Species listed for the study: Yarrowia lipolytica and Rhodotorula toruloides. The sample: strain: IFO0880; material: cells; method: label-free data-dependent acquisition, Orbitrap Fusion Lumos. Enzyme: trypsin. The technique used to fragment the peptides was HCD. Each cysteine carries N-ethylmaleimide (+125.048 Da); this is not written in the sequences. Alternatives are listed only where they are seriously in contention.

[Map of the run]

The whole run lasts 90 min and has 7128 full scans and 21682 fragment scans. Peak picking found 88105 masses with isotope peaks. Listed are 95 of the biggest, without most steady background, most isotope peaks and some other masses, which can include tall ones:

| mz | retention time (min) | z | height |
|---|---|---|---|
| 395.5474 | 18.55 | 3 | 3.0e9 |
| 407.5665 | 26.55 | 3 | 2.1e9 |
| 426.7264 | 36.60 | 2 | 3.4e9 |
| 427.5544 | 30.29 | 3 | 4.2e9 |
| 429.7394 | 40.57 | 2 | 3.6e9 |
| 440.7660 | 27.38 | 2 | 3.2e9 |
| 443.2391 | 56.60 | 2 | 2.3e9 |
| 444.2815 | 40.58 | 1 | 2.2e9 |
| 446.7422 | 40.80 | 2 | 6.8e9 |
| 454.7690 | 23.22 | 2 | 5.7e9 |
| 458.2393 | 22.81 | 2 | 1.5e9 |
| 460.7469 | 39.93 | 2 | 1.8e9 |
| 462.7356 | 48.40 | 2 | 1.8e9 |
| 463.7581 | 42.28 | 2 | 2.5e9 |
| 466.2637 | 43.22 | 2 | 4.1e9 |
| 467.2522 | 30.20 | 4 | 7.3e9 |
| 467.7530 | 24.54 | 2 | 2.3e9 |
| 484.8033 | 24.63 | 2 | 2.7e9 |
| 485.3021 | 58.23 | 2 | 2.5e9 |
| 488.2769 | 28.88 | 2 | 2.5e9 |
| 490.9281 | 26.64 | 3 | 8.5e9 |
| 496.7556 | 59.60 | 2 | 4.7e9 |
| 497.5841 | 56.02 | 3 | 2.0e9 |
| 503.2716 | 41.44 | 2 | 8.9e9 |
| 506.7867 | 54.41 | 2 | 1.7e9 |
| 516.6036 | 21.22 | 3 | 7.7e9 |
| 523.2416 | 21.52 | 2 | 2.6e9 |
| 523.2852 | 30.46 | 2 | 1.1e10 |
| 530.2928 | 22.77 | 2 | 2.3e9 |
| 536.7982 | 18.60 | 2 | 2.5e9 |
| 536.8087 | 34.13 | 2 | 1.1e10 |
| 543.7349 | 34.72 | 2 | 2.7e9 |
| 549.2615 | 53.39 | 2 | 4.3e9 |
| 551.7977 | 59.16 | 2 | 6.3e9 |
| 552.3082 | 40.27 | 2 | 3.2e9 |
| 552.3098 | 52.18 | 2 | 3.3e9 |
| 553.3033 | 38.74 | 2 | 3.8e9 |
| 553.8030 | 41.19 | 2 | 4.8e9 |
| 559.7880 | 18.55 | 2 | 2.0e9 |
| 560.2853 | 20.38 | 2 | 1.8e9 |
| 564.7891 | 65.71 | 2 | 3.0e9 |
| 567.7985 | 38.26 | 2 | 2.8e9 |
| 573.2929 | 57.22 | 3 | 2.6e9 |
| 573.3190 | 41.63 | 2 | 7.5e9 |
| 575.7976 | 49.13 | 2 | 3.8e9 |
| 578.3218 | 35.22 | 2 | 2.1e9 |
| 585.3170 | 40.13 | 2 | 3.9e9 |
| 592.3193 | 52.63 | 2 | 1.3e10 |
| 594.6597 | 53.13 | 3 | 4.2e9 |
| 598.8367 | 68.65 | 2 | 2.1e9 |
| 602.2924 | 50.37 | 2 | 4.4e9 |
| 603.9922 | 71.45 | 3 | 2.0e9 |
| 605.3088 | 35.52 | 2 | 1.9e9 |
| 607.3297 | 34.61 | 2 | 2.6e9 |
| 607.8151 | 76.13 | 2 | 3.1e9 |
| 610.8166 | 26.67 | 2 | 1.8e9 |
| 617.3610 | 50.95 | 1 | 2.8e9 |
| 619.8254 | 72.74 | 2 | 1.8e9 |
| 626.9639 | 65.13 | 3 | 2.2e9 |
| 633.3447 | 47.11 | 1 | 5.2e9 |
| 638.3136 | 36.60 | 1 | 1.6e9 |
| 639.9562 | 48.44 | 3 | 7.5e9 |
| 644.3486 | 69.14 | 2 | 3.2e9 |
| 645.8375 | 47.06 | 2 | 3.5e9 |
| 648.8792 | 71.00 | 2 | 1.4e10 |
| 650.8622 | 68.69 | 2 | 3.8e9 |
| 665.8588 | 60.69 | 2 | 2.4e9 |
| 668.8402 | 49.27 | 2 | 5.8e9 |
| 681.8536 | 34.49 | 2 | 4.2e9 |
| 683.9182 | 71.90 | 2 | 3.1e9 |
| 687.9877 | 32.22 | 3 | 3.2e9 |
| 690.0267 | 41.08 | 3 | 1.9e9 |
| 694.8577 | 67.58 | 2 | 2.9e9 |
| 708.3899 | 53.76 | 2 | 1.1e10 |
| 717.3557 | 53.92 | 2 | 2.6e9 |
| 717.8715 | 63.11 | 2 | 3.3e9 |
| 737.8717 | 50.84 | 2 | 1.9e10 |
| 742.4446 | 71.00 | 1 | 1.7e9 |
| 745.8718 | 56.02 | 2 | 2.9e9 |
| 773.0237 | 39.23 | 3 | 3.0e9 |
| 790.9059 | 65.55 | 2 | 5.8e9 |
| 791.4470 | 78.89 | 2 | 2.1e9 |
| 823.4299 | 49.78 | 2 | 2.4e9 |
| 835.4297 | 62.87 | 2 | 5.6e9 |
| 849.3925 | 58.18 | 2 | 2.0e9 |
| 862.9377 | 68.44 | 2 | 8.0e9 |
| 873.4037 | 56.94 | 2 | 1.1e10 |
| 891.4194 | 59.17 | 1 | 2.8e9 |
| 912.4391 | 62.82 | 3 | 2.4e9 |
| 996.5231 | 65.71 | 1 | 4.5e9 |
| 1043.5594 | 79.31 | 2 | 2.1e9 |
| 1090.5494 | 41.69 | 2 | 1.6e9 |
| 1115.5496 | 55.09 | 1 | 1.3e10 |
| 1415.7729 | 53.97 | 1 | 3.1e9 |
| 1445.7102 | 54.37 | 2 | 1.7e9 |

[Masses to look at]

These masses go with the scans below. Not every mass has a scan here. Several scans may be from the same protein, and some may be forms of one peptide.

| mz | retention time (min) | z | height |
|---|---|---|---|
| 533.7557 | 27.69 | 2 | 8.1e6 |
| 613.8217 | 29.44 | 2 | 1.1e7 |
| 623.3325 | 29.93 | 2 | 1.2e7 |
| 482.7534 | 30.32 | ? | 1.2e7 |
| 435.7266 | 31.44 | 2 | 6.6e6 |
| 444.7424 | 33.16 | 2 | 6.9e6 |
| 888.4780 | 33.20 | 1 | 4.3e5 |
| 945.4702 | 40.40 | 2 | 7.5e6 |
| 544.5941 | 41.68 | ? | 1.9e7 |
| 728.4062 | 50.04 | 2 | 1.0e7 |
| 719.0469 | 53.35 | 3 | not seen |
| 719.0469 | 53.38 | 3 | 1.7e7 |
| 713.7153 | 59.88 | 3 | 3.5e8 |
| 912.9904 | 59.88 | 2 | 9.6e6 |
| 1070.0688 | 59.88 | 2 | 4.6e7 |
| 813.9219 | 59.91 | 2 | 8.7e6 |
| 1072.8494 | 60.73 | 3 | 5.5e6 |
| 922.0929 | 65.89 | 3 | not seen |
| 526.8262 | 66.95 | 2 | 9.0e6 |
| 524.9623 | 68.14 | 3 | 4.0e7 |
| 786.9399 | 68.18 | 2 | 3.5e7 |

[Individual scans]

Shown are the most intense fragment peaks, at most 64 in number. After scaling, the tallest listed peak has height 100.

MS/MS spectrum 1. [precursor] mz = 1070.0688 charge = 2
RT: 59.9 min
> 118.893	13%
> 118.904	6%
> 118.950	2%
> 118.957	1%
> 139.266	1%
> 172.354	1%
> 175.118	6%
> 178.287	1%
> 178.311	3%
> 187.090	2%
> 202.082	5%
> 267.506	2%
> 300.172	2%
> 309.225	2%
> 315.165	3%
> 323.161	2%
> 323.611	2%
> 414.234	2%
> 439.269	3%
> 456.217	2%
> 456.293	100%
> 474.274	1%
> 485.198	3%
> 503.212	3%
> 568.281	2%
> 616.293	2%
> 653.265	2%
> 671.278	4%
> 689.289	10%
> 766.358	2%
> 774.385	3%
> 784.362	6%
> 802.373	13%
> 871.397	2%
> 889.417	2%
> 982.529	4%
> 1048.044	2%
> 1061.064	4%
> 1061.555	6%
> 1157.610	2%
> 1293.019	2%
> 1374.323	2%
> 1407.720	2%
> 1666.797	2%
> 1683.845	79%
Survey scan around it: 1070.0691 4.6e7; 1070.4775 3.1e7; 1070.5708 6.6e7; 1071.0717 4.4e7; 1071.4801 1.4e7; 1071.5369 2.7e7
Suggested sequence: SNIVVMAATNRPNSIDPALR (90%)
From: RHTO0S01e14246g1_1 (RHTO0S_01e14246g, A0A061AEV6)
Annotated peaks: 175.118 (y1+); 202.082 (b2+); 315.165 (b3+); 414.234 (b4+); 439.269 (y4-NH3+); 456.293 (y4+); 982.529 (y9+); 1061.064 (p-H2O++); 1061.555 (p-NH3++); 1157.610 (b11+); 1407.720 (y13-NH3+); 1683.845 (b16+)

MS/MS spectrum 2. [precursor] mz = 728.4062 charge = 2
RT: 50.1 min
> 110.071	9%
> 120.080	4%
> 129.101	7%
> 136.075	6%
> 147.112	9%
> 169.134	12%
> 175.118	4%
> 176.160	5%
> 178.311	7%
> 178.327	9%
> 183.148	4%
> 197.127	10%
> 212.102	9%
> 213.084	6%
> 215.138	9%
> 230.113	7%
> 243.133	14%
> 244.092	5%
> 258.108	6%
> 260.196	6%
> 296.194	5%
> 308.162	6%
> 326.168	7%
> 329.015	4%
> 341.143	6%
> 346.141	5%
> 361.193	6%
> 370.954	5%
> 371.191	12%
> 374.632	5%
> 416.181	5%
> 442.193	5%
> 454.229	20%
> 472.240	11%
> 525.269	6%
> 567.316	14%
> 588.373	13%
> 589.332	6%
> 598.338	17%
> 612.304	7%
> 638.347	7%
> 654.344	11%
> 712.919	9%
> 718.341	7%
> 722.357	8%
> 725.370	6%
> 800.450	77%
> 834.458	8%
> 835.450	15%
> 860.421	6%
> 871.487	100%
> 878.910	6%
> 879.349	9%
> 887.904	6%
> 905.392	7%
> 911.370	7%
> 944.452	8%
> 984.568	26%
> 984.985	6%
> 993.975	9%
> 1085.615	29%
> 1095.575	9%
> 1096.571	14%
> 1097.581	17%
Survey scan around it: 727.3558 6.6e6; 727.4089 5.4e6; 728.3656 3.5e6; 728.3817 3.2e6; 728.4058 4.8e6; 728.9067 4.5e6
Suggested sequence: LEQTIAPDTQVIK (99%)
From: RHTO0S04e09758g1_1 (RHTO0S_04e09758g, A0A061AQ89)
Annotated peaks: 129.101 (y1-H2O+); 147.112 (y1+); 212.102 (internal-QT-H2O); 215.138 (a2+); 230.113 (internal-QT); 243.133 (b2+); 258.108 (internal-EQ); 260.196 (y2+); 371.191 (b3+); 442.193 (internal-PDTQ); 454.229 (b4-H2O+); 472.240 (b4+); 567.316 (b5-H2O+); 588.373 (y5+); 598.338 (y11-H2O++); 638.347 (b6-H2O+); 654.344 (internal-PDTQVI); 800.450 (y7+); 871.487 (y8+); 984.568 (y9+); 1085.615 (y10+)

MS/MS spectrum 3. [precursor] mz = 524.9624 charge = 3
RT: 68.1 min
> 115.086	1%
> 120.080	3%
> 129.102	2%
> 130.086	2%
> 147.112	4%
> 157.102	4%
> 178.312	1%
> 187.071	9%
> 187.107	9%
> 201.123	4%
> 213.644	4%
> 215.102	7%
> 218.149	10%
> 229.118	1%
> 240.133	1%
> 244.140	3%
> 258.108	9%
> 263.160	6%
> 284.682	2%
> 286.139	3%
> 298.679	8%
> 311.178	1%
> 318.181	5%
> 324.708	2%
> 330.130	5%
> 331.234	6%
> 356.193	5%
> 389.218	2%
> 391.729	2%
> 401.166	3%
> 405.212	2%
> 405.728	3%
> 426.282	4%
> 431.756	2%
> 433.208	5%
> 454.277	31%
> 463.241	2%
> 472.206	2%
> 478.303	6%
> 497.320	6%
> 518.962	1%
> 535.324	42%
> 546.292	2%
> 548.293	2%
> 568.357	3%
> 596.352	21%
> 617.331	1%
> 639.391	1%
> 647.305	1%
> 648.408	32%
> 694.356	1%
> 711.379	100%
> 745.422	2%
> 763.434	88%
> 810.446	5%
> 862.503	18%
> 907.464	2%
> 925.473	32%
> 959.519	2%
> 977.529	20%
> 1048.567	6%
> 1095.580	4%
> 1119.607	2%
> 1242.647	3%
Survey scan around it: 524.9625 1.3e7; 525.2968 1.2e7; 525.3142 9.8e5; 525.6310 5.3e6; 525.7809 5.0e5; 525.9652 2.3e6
Suggested sequence: RSPIAADVDLGFIAK (99%)
From: RHTO0S01e14246g1_1 (RHTO0S_01e14246g, A0A061AEV6)
Annotated peaks: 120.080 (imm(F)); 129.102 (y1-H2O+); 130.086 (y1-NH3+); 147.112 (y1+); 187.071 (internal-AD); 187.107 (internal-DV-CO); 201.123 (y2-NH3+); 215.102 (internal-DV); 218.149 (y2+); 229.118 (internal-DL); 244.140 (b2+); 258.108 (internal-AAD); 263.160 (b5++); 286.139 (internal-ADV); 298.679 (b6++); 318.181 (internal-LGF); 324.708 (y6++); 330.130 (internal-DVD); 331.234 (y3+); 356.193 (b7++); 389.218 (internal-GFIA); 401.166 (internal-ADVD); 405.728 (b8++); 426.282 (a4+); 431.756 (y8++); 433.208 (internal-DLGF); 454.277 (b4+); 463.241 (b9++); 478.303 (y4+); 518.962 (p-H2O+++); 535.324 (y5+); 548.293 (b11++); 568.357 (a6+); 596.352 (b6+); 648.408 (y6+); 694.356 (b7-NH3+); 711.379 (b7+); 745.422 (y7-H2O+); 763.434 (y7+); 810.446 (b8+); 862.503 (y8+); 907.464 (b9-H2O+); 925.473 (b9+); 959.519 (y9-H2O+); 977.529 (y9+); 1048.567 (y10+); 1095.580 (b11+); 1119.607 (y11+); 1242.647 (b12+)

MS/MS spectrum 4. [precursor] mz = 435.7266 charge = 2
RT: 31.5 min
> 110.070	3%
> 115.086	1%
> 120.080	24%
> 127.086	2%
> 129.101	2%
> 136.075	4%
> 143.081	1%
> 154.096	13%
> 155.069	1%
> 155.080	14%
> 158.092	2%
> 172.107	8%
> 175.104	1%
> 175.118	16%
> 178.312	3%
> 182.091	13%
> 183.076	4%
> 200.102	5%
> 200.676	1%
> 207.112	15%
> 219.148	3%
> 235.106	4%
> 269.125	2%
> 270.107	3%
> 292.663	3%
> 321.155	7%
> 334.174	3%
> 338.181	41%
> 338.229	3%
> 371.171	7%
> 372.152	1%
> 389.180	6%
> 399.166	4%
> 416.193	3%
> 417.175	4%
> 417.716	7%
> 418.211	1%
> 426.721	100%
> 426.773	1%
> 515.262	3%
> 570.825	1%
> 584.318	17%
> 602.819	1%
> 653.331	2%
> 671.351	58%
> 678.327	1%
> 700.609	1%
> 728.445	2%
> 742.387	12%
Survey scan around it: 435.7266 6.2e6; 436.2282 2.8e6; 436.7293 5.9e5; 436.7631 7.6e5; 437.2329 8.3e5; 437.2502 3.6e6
Suggested sequence: QASFVYR (99%)
From: TAF13 containing protein (Rt10032_c16g5609, A0A511KMH5)
Annotated peaks: 120.080 (imm(F)); 136.075 (imm(Y)); 158.092 (y1-NH3+); 172.107 (a2+); 175.118 (y1+); 182.091 (b2-H2O+); 183.076 (b2-NH3+); 200.102 (b2+); 207.112 (internal-SF-CO); 235.106 (internal-SF); 269.125 (b3-H2O+); 270.107 (b3-NH3+); 292.663 (y4++); 321.155 (y2-NH3+); 334.174 (internal-SFV); 338.181 (y2+); 416.193 (b4-H2O+); 417.175 (b4-NH3+); 426.721 (p-H2O++); 515.262 (b5-H2O+); 584.318 (y4+); 671.351 (y5+); 678.327 (b6-H2O+); 742.387 (y6+)

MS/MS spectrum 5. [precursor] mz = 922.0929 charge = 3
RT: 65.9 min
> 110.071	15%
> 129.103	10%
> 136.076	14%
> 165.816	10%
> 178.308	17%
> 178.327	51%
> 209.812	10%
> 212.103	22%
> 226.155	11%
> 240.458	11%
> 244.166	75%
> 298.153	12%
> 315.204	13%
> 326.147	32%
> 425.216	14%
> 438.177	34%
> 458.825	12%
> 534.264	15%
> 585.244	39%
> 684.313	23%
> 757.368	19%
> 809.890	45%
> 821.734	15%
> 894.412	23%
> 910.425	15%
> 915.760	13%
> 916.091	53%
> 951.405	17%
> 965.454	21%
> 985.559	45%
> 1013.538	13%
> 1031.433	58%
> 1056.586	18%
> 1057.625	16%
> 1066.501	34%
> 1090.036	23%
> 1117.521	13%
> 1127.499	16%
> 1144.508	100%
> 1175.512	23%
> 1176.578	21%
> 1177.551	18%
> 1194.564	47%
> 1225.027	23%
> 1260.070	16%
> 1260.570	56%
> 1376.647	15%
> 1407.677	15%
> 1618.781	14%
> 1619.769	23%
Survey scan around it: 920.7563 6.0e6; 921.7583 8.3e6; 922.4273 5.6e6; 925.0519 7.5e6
Suggested sequence: no peptide assigned

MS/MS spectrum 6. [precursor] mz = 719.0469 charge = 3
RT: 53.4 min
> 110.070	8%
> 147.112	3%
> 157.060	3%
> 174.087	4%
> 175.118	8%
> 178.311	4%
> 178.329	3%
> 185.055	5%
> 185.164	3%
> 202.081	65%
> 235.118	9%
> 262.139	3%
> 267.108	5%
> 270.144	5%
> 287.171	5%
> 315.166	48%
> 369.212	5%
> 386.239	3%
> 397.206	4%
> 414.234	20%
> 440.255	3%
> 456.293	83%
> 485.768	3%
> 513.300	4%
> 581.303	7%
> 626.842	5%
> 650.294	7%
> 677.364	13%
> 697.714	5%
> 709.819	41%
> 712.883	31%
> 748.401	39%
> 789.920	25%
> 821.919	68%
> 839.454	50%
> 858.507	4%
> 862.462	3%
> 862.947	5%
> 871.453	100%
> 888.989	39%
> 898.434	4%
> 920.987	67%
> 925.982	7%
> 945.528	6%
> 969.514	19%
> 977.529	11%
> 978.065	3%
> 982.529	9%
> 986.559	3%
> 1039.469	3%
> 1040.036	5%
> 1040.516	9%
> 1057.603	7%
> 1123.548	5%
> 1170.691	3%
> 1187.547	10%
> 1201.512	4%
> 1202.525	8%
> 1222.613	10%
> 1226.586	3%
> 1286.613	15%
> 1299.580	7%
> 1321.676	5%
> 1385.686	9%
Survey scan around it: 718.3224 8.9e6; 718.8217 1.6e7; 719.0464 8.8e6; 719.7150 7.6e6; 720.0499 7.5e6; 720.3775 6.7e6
Compared with scan 1, the neutral mass is about 16.00 Da heavier. Recurring here: scan 1's b2+, b3+, b4+, y1+, y4+ and y9+.
Suggested sequence: SNIVVM(+15.99)AATNRPNSIDPALR (99%)
From: RHTO0S01e14246g1_1 (RHTO0S_01e14246g, A0A061AEV6)
Annotated peaks: 174.087 (a2+); 175.118 (y1+); 185.055 (b2-NH3+); 202.081 (b2+); 287.171 (a3+); 315.166 (b3+); 386.239 (a4+); 397.206 (b4-NH3+); 414.234 (b4+); 456.293 (y4+); 513.300 (b5+); 626.842 (y11++); 677.364 (y12++); 697.714 (p-CH4SO+++); 712.883 (y13++); 748.401 (y14++); 789.920 (y15-CH4SO++); 821.919 (y15++); 839.454 (y16-CH4SO++); 862.947 (y16-NH3++); 871.453 (y16++); 888.989 (y17-CH4SO++); 920.987 (y17++); 945.528 (y18-CH4SO++); 977.529 (y18++); 982.529 (y9+)

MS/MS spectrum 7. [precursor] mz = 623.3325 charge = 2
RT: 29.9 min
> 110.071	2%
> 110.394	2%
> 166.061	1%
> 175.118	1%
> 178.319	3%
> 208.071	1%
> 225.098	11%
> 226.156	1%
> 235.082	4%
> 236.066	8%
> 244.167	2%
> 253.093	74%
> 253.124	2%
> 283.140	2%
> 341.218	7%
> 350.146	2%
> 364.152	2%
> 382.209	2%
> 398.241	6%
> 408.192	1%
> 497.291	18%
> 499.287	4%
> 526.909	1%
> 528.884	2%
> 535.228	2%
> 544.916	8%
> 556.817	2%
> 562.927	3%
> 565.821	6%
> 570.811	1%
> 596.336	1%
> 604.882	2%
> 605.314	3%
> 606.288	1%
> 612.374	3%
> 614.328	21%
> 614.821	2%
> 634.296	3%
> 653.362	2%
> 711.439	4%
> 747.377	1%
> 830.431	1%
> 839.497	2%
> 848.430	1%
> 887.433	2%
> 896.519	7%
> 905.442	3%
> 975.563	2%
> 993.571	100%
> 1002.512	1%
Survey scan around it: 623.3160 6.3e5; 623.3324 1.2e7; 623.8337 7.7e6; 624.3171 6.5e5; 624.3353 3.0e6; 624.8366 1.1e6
Suggested sequence: DHPGQVLTGPPK (99%)
From: 20S-pre-rRNA D-site endonuclease NOB1 (AAT19DRAFT_13895, A0A2T0AA39)
Annotated peaks: 110.071 (imm(H)); 225.098 (a2+); 226.156 (y2-H2O+); 235.082 (b2-H2O+); 244.167 (y2+); 253.093 (b2+); 283.140 (internal-PGQ); 341.218 (y3+); 350.146 (b3+); 382.209 (internal-PGQV); 398.241 (y4+); 497.291 (y10++); 499.287 (y5+); 535.228 (b5+); 556.817 (y11-H2O++); 565.821 (y11++); 596.336 (internal-PGQVLT); 612.374 (y6+); 614.328 (p-H2O++); 614.821 (p-NH3++); 634.296 (b6+); 711.439 (y7+); 747.377 (b7+); 839.497 (y8+); 848.430 (b8+); 887.433 (b9-H2O+); 896.519 (y9+); 905.442 (b9+); 975.563 (y10-H2O+); 993.571 (y10+); 1002.512 (b10+)

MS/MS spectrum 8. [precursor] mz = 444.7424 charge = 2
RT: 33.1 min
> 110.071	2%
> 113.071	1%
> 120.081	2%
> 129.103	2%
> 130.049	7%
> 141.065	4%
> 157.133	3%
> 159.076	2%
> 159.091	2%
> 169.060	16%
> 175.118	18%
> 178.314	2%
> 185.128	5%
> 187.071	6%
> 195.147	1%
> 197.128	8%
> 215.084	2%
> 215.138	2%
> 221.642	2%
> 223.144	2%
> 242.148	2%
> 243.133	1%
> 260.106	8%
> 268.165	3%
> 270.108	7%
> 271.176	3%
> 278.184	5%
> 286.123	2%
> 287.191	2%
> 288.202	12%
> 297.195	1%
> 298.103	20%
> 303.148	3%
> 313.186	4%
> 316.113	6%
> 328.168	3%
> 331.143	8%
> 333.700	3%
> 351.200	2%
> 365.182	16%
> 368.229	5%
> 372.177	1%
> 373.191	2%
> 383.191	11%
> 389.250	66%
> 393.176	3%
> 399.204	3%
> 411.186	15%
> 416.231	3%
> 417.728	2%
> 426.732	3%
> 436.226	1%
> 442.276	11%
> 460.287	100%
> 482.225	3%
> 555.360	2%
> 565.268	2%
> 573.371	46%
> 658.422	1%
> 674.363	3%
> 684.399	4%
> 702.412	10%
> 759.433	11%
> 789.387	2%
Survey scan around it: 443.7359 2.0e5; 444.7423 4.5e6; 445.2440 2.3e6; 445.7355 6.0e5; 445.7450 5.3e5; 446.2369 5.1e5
Suggested sequence: EGELATIR (99%)
From: DNA repair protein RAD50 (AAT19DRAFT_10801, A0A2S9ZY21)
Annotated peaks: 157.133 (internal-LA-CO); 159.076 (a2+); 169.060 (b2-H2O+); 175.118 (y1+); 185.128 (internal-LA); 187.071 (b2+); 197.128 (internal-TI-H2O); 215.138 (internal-TI); 221.642 (y4-H2O++); 243.133 (internal-EL); 271.176 (y2-NH3+); 278.184 (y5-H2O++); 287.191 (y5++); 288.202 (y2+); 298.103 (b3-H2O+); 316.113 (b3+); 389.250 (y3+); 411.186 (b4-H2O+); 436.226 (p-NH3++); 442.276 (y4-H2O+); 460.287 (y4+); 482.225 (b5-H2O+); 555.360 (y5-H2O+); 573.371 (y5+); 684.399 (y6-H2O+); 702.412 (y6+); 759.433 (y7+)

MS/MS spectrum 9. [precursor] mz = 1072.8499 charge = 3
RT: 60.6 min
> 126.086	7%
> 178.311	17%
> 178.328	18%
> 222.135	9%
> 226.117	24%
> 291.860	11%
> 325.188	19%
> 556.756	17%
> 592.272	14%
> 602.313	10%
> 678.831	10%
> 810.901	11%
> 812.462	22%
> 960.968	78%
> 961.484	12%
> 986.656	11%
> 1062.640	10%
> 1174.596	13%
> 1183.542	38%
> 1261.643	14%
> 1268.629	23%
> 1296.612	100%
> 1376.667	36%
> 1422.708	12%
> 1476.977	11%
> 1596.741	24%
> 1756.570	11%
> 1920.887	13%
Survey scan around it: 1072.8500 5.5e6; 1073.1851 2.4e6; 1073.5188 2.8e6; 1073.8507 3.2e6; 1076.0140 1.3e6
Suggested sequence: REQPTAAGDEGALPQVGYN(+0.98)SSSSTPIGQIER (90%)
From: BY PROTMAP: gi|472581945|gb|EMS19653.1| zinc finger, Zim17-type [Rhodosporidium toruloides NP11] gi|647394992|emb|CDR36228.1| RHTO0S01e17040g1_1 [Rhodosporidium toruloides] (FGENESH: predicted gene_1.776, A0A0K3C8W3)
Annotated peaks: 226.117 (internal-QP); 325.188 (internal-PQV); 556.756 (b11++); 592.272 (b12++); 810.901 (b16++); 812.462 (y7+); 960.968 (y18++); 1174.596 (y11+); 1183.542 (b12+); 1261.643 (y12+); 1268.629 (a13+); 1296.612 (b13+); 1376.667 (y13+); 1596.741 (y15+)

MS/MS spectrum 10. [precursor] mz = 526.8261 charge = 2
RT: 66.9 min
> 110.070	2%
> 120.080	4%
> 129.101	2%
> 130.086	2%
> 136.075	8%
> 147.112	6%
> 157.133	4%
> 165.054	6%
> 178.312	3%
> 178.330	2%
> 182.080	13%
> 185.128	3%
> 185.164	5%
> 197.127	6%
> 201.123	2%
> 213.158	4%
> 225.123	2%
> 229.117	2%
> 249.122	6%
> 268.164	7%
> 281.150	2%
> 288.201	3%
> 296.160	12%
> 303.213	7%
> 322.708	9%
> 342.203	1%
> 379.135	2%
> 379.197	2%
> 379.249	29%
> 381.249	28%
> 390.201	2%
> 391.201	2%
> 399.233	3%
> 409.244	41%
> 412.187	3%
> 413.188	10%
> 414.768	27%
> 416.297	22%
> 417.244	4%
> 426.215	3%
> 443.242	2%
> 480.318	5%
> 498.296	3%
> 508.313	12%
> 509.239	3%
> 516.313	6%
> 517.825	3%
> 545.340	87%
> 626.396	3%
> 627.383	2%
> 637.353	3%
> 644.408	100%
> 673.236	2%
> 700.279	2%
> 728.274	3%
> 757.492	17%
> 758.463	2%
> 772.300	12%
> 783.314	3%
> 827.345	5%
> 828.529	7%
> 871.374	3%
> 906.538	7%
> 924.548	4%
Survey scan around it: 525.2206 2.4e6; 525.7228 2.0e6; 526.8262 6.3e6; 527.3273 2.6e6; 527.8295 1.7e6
Suggested sequence: (-17.03)-QLALVELRK (99%)
From: RHTO0S04e09758g1_1 (RHTO0S_04e09758g, A0A061AQ89)
Annotated peaks: 129.101 (y1-H2O+); 130.086 (y1-NH3+); 147.112 (y1+); 157.133 (internal-LA-CO); 185.128 (internal-LA); 185.164 (internal-LV-CO); 197.127 (a2+); 201.123 (internal-VE-CO); 213.158 (internal-LV); 225.123 (b2+); 229.117 (internal-VE); 268.164 (a3+); 296.160 (b3+); 303.213 (y2+); 322.708 (y5++); 342.203 (internal-LVE); 379.249 (y6++); 381.249 (a4+); 399.233 (internal-ELR); 409.244 (b4+); 414.768 (y7++); 416.297 (y3+); 480.318 (a5+); 508.313 (b5+); 517.825 (p-H2O++); 545.340 (y4+); 626.396 (y5-H2O+); 627.383 (y5-NH3+); 637.353 (b6+); 644.408 (y5+); 757.492 (y6+); 828.529 (y7+); 906.538 (b8+)

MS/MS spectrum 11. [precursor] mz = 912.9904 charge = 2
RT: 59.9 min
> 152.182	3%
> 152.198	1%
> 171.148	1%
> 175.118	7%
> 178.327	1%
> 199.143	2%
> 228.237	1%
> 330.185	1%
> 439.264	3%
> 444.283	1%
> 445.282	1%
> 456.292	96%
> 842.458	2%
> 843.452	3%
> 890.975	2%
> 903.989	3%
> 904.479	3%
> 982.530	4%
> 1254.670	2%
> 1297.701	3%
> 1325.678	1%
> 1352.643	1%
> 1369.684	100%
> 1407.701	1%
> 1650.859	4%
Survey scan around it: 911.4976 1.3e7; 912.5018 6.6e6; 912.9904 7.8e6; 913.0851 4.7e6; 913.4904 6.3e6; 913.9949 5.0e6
Against scan 1, this peptide measures about 314.16 Da lighter. The two peak together, so the shorter may have broken off the longer in the ion source. The peaks in common include that scan's y1+, y4+ and y9+. Moved by the same mass: that scan's b11+ to 843.452 (b8+ here), b16+ to 1369.684 (b13+ here).
Suggested sequence: VVMAATNRPNSIDPALR (90%)
From: RHTO0S01e14246g1_1 (RHTO0S_01e14246g, A0A061AEV6)
Annotated peaks: 171.148 (a2+); 175.118 (y1+); 199.143 (b2+); 330.185 (b3+); 439.264 (y4-NH3+); 456.292 (y4+); 843.452 (b8+); 903.989 (p-H2O++); 904.479 (p-NH3++); 982.530 (y9+); 1254.670 (b12+); 1369.684 (b13+); 1650.859 (b16+)

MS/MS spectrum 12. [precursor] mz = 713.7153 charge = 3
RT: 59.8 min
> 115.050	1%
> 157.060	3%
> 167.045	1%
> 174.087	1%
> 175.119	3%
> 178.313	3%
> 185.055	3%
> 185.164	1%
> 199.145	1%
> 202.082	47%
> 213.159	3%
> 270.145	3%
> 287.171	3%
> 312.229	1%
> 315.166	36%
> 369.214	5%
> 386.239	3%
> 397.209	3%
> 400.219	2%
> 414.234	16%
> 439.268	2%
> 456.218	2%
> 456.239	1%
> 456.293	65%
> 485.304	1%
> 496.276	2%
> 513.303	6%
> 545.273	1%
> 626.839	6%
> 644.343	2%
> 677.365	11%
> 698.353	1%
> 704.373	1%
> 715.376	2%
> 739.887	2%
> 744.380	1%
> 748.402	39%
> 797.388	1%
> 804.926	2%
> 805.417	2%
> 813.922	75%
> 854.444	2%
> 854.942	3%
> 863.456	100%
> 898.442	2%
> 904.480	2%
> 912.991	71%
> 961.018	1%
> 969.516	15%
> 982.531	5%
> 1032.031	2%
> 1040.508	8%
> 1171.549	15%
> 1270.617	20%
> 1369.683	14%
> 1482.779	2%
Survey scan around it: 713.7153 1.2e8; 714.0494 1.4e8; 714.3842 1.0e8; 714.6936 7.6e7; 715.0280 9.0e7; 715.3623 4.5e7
The same neutral mass as scan 1, in a different charge state and at about the same time. Recurring here: that scan's b2+, b3+, b4+, y1+, y4+ and y9+.
Suggested sequence: SNIVVMAATNRPNSIDPALR (99%)
From: RHTO0S01e14246g1_1 (RHTO0S_01e14246g, A0A061AEV6)
Annotated peaks: 174.087 (a2+); 175.119 (y1+); 185.055 (b2-NH3+); 185.164 (internal-IV-CO); 199.145 (internal-VV); 202.082 (b2+); 213.159 (internal-IV); 287.171 (a3+); 312.229 (internal-IVV); 315.166 (b3+); 386.239 (a4+); 397.209 (b4-NH3+); 414.234 (b4+); 439.268 (y4-NH3+); 456.293 (y4+); 485.304 (a5+); 496.276 (b5-NH3+); 513.303 (b5+); 626.839 (y11++); 644.343 (b6+); 677.365 (y12++); 698.353 (b7-NH3+); 704.373 (y13-NH3++); 715.376 (b7+); 739.887 (y14-NH3++); 748.402 (y14++); 813.922 (y15++); 854.444 (y16-H2O++); 854.942 (y16-NH3++); 863.456 (y16++); 904.480 (y17-NH3++); 912.991 (y17++); 961.018 (y18-NH3++); 982.531 (y9+)

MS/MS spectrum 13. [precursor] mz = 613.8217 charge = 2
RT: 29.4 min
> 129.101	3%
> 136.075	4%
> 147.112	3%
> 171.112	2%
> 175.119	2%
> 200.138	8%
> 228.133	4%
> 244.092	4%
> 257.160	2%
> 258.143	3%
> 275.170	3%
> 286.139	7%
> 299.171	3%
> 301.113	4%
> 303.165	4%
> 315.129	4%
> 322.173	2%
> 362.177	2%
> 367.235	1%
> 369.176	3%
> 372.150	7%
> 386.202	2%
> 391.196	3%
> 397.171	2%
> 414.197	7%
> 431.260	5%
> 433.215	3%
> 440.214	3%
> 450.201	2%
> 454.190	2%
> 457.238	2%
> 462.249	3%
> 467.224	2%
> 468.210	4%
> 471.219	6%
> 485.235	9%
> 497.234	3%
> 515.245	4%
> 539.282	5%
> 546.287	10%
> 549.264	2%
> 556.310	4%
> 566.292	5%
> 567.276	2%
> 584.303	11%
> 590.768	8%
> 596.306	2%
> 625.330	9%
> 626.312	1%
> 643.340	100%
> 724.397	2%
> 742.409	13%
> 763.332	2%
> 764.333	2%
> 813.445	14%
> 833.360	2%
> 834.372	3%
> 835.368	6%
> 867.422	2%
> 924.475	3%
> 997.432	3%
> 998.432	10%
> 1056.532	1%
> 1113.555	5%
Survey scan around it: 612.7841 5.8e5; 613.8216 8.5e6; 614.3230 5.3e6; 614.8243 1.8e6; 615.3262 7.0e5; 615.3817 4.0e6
Suggested sequence: LGDQAVPN(+0.98)GVQK (99%)
From: FGENESH: predicted gene_9.268 protein (FGENESH: predicted gene_9.268, A0A0K3CPE4)
Annotated peaks: 129.101 (y1-H2O+); 147.112 (y1+); 171.112 (b2+); 200.138 (internal-VQ-CO); 228.133 (internal-VQ); 244.092 (internal-DQ); 257.160 (y2-H2O+); 258.143 (a3+); 275.170 (y2+); 286.139 (b3+); 299.171 (internal-QAV); 301.113 (internal-GDQ); 315.129 (internal-DQA); 322.173 (y6++); 369.176 (internal-VPN(+0.98)G); 372.150 (internal-GDQA); 386.202 (a4+); 397.171 (b4-NH3+); 414.197 (b4+); 431.260 (y4+); 457.238 (a5+); 467.224 (b5-H2O+); 468.210 (b5-NH3+); 485.235 (b5+); 497.234 (internal-PN(+0.98)GVQ); 546.287 (y5+); 556.310 (a6+); 566.292 (b6-H2O+); 567.276 (b6-NH3+); 584.303 (b6+); 626.312 (y6-NH3+); 643.340 (y6+); 742.409 (y7+); 813.445 (y8+); 924.475 (y9-NH3+); 1056.532 (y10+); 1113.555 (y11+)

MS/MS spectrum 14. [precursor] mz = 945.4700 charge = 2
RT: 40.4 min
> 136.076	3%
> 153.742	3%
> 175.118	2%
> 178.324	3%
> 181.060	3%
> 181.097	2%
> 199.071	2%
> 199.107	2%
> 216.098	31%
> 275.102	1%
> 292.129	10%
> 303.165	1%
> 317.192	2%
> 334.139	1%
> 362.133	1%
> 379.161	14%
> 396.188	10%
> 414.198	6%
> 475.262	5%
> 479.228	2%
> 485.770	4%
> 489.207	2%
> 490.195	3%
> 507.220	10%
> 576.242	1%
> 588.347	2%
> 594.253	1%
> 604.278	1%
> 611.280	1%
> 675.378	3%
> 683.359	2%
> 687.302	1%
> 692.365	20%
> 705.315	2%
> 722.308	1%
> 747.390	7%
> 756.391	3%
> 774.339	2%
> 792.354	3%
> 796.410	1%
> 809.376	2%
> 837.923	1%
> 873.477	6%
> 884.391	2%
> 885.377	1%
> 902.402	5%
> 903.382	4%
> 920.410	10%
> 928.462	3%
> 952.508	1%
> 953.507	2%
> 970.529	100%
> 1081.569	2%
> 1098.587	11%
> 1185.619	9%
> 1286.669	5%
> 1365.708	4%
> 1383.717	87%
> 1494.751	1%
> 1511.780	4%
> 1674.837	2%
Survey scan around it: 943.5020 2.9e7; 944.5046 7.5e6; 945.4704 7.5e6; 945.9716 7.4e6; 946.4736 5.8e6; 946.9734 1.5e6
Suggested sequence: SQYQPTSQPPTSLGTAAR (99%)
From: Proteophosphoglycan ppg4 (FGENESH: predicted gene_13.258, A0A0K3CPD7)
Annotated peaks: 136.076 (imm(Y)); 175.118 (y1+); 181.097 (internal-PT-H2O); 199.071 (b2-NH3+); 199.107 (internal-PT); 216.098 (b2+); 292.129 (internal-QY); 317.192 (y3+); 362.133 (b3-NH3+); 379.161 (b3+); 414.198 (internal-QPTS); 475.262 (y5+); 485.770 (y10++); 489.207 (b4-H2O+); 490.195 (b4-NH3+); 507.220 (b4+); 588.347 (y6+); 604.278 (b5+); 675.378 (y7+); 683.359 (y14-H2O++); 687.302 (b6-H2O+); 692.365 (y14++); 705.315 (b6+); 747.390 (y15-H2O++); 756.391 (y15++); 774.339 (b7-H2O+); 792.354 (b7+); 837.923 (y16++); 873.477 (y9+); 902.402 (b8-H2O+); 903.382 (b8-NH3+); 920.410 (b8+); 953.507 (y10-NH3+); 970.529 (y10+); 1081.569 (y11-NH3+); 1098.587 (y11+); 1185.619 (y12+); 1286.669 (y13+); 1365.708 (y14-H2O+); 1383.717 (y14+); 1494.751 (y15-NH3+); 1511.780 (y15+); 1674.837 (y16+)

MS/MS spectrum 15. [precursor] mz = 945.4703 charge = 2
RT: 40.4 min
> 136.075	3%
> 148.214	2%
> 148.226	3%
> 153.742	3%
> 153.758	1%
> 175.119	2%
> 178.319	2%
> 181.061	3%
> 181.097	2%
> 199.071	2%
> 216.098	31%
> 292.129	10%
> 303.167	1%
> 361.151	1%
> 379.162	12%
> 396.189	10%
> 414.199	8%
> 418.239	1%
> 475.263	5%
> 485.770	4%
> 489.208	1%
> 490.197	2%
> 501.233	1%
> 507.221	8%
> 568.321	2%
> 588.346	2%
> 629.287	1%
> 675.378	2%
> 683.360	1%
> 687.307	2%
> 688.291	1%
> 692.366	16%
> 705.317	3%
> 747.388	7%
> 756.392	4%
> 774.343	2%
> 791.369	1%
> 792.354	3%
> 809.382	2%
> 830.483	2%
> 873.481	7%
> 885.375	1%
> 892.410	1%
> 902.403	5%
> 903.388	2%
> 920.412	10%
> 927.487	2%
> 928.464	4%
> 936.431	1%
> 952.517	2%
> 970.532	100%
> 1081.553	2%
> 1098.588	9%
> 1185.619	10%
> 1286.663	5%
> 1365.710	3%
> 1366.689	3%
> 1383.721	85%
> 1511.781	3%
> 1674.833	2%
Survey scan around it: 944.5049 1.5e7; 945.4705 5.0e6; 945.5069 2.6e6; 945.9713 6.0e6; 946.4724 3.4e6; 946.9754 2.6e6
The same precursor as scan 14 and at about the same time. Recurring here: scan 14's y11+, y12+, y13+, y14+, y14++, y15+, y15++ and y16+.
Suggested sequence: SQYQPTSQPPTSLGTAAR (99%)
From: Proteophosphoglycan ppg4 (FGENESH: predicted gene_13.258, A0A0K3CPD7)
Annotated peaks: 136.075 (imm(Y)); 175.119 (y1+); 199.071 (b2-NH3+); 216.098 (b2+); 292.129 (internal-QY); 361.151 (b3-H2O+); 379.162 (b3+); 414.199 (internal-QPTS); 418.239 (y4+); 475.263 (y5+); 485.770 (y10++); 489.208 (b4-H2O+); 490.197 (b4-NH3+); 507.221 (b4+); 588.346 (y6+); 675.378 (y7+); 683.360 (y14-H2O++); 687.307 (b6-H2O+); 688.291 (b6-NH3+); 692.366 (y14++); 705.317 (b6+); 747.388 (y15-H2O++); 756.392 (y15++); 774.343 (b7-H2O+); 792.354 (b7+); 873.481 (y9+); 892.410 (a8+); 902.403 (b8-H2O+); 903.388 (b8-NH3+); 920.412 (b8+); 952.517 (y10-H2O+); 970.532 (y10+); 1081.553 (y11-NH3+); 1098.588 (y11+); 1185.619 (y12+); 1286.663 (y13+); 1365.710 (y14-H2O+); 1366.689 (y14-NH3+); 1383.721 (y14+); 1511.781 (y15+); 1674.833 (y16+)

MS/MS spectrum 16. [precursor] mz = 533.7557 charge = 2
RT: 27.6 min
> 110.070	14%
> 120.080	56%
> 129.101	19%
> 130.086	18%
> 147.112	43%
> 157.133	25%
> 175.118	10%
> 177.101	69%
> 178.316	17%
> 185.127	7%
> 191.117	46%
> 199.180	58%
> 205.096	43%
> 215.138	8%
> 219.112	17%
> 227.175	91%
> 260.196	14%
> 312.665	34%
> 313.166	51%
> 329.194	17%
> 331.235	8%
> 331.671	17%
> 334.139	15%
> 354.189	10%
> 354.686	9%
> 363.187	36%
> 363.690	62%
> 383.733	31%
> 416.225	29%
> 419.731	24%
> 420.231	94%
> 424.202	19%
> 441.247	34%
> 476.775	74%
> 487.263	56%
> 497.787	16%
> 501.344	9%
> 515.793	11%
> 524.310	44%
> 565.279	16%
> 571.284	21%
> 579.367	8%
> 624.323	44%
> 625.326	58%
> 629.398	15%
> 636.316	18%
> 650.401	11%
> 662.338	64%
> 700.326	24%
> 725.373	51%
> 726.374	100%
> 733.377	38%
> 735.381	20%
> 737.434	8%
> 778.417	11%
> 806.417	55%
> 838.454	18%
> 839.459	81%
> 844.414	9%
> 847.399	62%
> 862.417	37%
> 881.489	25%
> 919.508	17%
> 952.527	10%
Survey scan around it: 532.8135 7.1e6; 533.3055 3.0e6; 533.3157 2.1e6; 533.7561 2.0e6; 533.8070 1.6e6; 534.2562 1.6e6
Suggested sequence: GFEAPTSTEK (85%)
From: TAF13 containing protein (Rt10032_c16g5609, A0A511KMH5)
Annotated peaks: 120.080 (imm(F)); 129.101 (y1-H2O+); 130.086 (y1-NH3+); 147.112 (y1+); 177.101 (a2+); 205.096 (b2+); 331.671 (y6++); 334.139 (b3+); 565.279 (y5+); 662.338 (y6+); 733.377 (y7+); 844.414 (y8-H2O+); 862.417 (y8+)
Apparently also in the isolation window: ALDHQAVAIK/2 at m/z 533.31, with 185.127 (b2+); 260.196 (y2+); 331.235 (y3+); 629.398 (y6+); 735.381 (b7+); 806.417 (b8+)

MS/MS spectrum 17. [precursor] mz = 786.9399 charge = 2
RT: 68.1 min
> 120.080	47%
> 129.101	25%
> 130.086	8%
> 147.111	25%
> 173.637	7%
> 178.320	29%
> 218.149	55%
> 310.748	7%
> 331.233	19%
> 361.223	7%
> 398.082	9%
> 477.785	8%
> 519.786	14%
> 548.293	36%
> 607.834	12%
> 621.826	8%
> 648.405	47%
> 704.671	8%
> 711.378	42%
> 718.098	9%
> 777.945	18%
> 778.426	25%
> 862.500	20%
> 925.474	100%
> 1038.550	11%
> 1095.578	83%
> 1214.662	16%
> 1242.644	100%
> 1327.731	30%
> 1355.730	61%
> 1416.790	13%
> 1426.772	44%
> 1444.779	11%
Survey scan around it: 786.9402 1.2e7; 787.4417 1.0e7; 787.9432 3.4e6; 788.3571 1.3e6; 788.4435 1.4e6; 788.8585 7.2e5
The same neutral mass as scan 3, at another charge and at about the same time. Recurring here: that scan's b11+, b11++, b12+, y1+, y2+, y3+, y6+ and y8+.
Suggested sequence: RSPIAADVDLGFIAK (99%)
From: RHTO0S01e14246g1_1 (RHTO0S_01e14246g, A0A061AEV6)
Annotated peaks: 120.080 (imm(F)); 129.101 (y1-H2O+); 130.086 (y1-NH3+); 147.111 (y1+); 218.149 (y2+); 331.233 (y3+); 519.786 (b10++); 548.293 (b11++); 607.834 (y12-H2O++); 621.826 (b12++); 648.405 (y6+); 711.378 (b7+); 777.945 (p-H2O++); 778.426 (p-NH3++); 862.500 (y8+); 925.474 (b9+); 1038.550 (b10+); 1095.578 (b11+); 1214.662 (y12-H2O+); 1242.644 (b12+); 1327.731 (a13+); 1355.730 (b13+); 1416.790 (y14+); 1426.772 (b14+)

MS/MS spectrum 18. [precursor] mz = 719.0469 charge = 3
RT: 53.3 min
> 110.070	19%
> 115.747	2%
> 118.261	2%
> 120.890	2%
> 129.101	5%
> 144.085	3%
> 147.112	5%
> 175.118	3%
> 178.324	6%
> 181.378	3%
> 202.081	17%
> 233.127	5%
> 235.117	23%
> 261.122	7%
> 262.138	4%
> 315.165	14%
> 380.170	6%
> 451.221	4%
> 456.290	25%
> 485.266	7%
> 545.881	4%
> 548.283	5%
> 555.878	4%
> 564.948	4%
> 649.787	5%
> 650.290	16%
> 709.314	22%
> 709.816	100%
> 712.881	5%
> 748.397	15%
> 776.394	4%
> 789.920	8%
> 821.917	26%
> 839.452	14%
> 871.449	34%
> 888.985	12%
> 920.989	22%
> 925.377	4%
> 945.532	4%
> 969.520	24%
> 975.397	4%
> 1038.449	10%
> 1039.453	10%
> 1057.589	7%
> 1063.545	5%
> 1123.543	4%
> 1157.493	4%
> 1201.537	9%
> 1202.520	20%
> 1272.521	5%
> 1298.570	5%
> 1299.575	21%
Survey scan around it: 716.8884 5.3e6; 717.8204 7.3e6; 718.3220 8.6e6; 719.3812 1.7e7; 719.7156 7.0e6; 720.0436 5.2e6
Same precursor as scan 6 and at about the same time. Shared peaks include scan 6's b3+, y1+, y4+, y13++, y14++, y15++, y16++ and y17++.
Suggested sequence: SNIVVM(+15.99)AATNRPNSIDPALR (90%)
From: RHTO0S01e14246g1_1 (RHTO0S_01e14246g, A0A061AEV6)
Annotated peaks: 175.118 (y1+); 202.081 (b2+); 315.165 (b3+); 456.290 (y4+); 712.881 (y13++); 748.397 (y14++); 789.920 (y15-CH4SO++); 821.917 (y15++); 839.452 (y16-CH4SO++); 871.449 (y16++); 888.985 (y17-CH4SO++); 920.989 (y17++)

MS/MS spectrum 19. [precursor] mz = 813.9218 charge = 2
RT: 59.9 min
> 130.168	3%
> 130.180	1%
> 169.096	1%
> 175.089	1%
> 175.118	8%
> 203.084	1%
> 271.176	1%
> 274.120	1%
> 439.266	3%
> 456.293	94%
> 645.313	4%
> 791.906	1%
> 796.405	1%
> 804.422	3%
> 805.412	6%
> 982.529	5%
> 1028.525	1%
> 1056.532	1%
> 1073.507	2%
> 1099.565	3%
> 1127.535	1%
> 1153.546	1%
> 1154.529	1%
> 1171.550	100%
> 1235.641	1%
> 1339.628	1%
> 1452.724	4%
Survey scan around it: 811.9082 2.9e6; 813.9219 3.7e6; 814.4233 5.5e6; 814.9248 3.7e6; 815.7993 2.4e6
Relative to scan 11, the neutral mass is about 198.14 Da lighter. The two peak together, so the shorter may have broken off the longer in the ion source. The peaks in common include that scan's y1+, y4+ and y9+. Shifted by that mass: that scan's b8+ to 645.313 (b6+ here), b12+ to 1056.532 (b10+ here), b13+ to 1171.550 (b11+ here), b16+ to 1452.724 (b14+ here).
Suggested sequence: MAATNRPNSIDPALR (99%)
From: RHTO0S01e14246g1_1 (RHTO0S_01e14246g, A0A061AEV6)
Annotated peaks: 169.096 (internal-PA); 175.089 (a2+); 175.118 (y1+); 203.084 (b2+); 271.176 (y2-NH3+); 274.120 (b3+); 439.266 (y4-NH3+); 456.293 (y4+); 645.313 (b6+); 805.412 (p-NH3++); 982.529 (y9+); 1028.525 (a10+); 1056.532 (b10+); 1153.546 (b11-H2O+); 1154.529 (b11-NH3+); 1171.550 (b11+); 1235.641 (y11-NH3+); 1339.628 (b13+); 1452.724 (b14+)

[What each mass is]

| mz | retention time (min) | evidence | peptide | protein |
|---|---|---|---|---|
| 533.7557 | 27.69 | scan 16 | GFEAPTSTEK | TAF13 containing protein (A0A511KMH5) |
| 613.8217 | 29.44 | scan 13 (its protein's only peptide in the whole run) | LGDQAVPN(+0.98)GVQK | FGENESH: predicted gene_9.268 protein (A0A0K3CPE4) (rests on one peptide) |
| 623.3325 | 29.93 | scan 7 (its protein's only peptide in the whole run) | DHPGQVLTGPPK | 20S-pre-rRNA D-site endonuclease NOB1 (A0A2T0AA39) (rests on one peptide) |
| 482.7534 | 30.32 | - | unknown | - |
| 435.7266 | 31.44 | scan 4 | QASFVYR | TAF13 containing protein (A0A511KMH5) |
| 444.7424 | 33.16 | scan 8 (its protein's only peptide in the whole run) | EGELATIR | DNA repair protein RAD50 (A0A2S9ZY21) (rests on one peptide) |
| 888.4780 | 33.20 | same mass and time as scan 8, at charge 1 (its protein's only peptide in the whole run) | EGELATIR | DNA repair protein RAD50 (A0A2S9ZY21) (rests on one peptide) |
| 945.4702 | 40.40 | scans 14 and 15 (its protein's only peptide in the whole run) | SQYQPTSQPPTSLGTAAR | Proteophosphoglycan ppg4 (A0A0K3CPD7) (rests on one peptide) |
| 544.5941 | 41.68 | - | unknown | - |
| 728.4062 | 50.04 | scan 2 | LEQTIAPDTQVIK | RHTO0S04e09758g1_1 (A0A061AQ89) |
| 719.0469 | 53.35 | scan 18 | SNIVVM(+15.99)AATNRPNSIDPALR | RHTO0S01e14246g1_1 (A0A061AEV6) |
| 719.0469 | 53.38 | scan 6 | SNIVVM(+15.99)AATNRPNSIDPALR | RHTO0S01e14246g1_1 (A0A061AEV6) |
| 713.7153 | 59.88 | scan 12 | SNIVVMAATNRPNSIDPALR | RHTO0S01e14246g1_1 (A0A061AEV6) |
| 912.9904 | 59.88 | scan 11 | VVMAATNRPNSIDPALR | RHTO0S01e14246g1_1 (A0A061AEV6) |
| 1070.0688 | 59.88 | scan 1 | SNIVVMAATNRPNSIDPALR | RHTO0S01e14246g1_1 (A0A061AEV6) |
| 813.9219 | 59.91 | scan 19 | MAATNRPNSIDPALR | RHTO0S01e14246g1_1 (A0A061AEV6) |
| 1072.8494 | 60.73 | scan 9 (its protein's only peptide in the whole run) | REQPTAAGDEGALPQVGYN(+0.98)SSSSTPIGQIER | BY PROTMAP: gi|472581945|gb|EMS19653.1| zinc finger, Zim17-type [Rhodosporidium toruloides NP11] gi|647394992|emb|CDR36228.1| RHTO0S01e17040g1_1 [Rhodosporidium toruloides] (A0A0K3C8W3) (rests on one peptide) |
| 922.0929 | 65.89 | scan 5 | unknown | - |
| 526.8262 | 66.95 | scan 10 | (-17.03)-QLALVELRK | RHTO0S04e09758g1_1 (A0A061AQ89) |
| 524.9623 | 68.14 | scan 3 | RSPIAADVDLGFIAK | RHTO0S01e14246g1_1 (A0A061AEV6) |
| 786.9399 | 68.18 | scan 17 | RSPIAADVDLGFIAK | RHTO0S01e14246g1_1 (A0A061AEV6) |

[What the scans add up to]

- Scans 1, 3, 6, 11, 12, 17, 18 and 19: 4 peptides of RHTO0S01e14246g1_1 (RHTO0S_01e14246g, A0A061AEV6). These scans cover residues 341-360 and 666-680 of its 823 residues.
- Scans 2 and 10: 2 peptides of RHTO0S04e09758g1_1 (RHTO0S_04e09758g, A0A061AQ89). These scans cover residues 14-26 and 60-68 of its 1096 residues.
- Scans 4 and 16: 2 peptides of TAF13 containing protein (Rt10032_c16g5609, A0A511KMH5). These scans cover residues 185-191 and 310-319 of its 423 residues.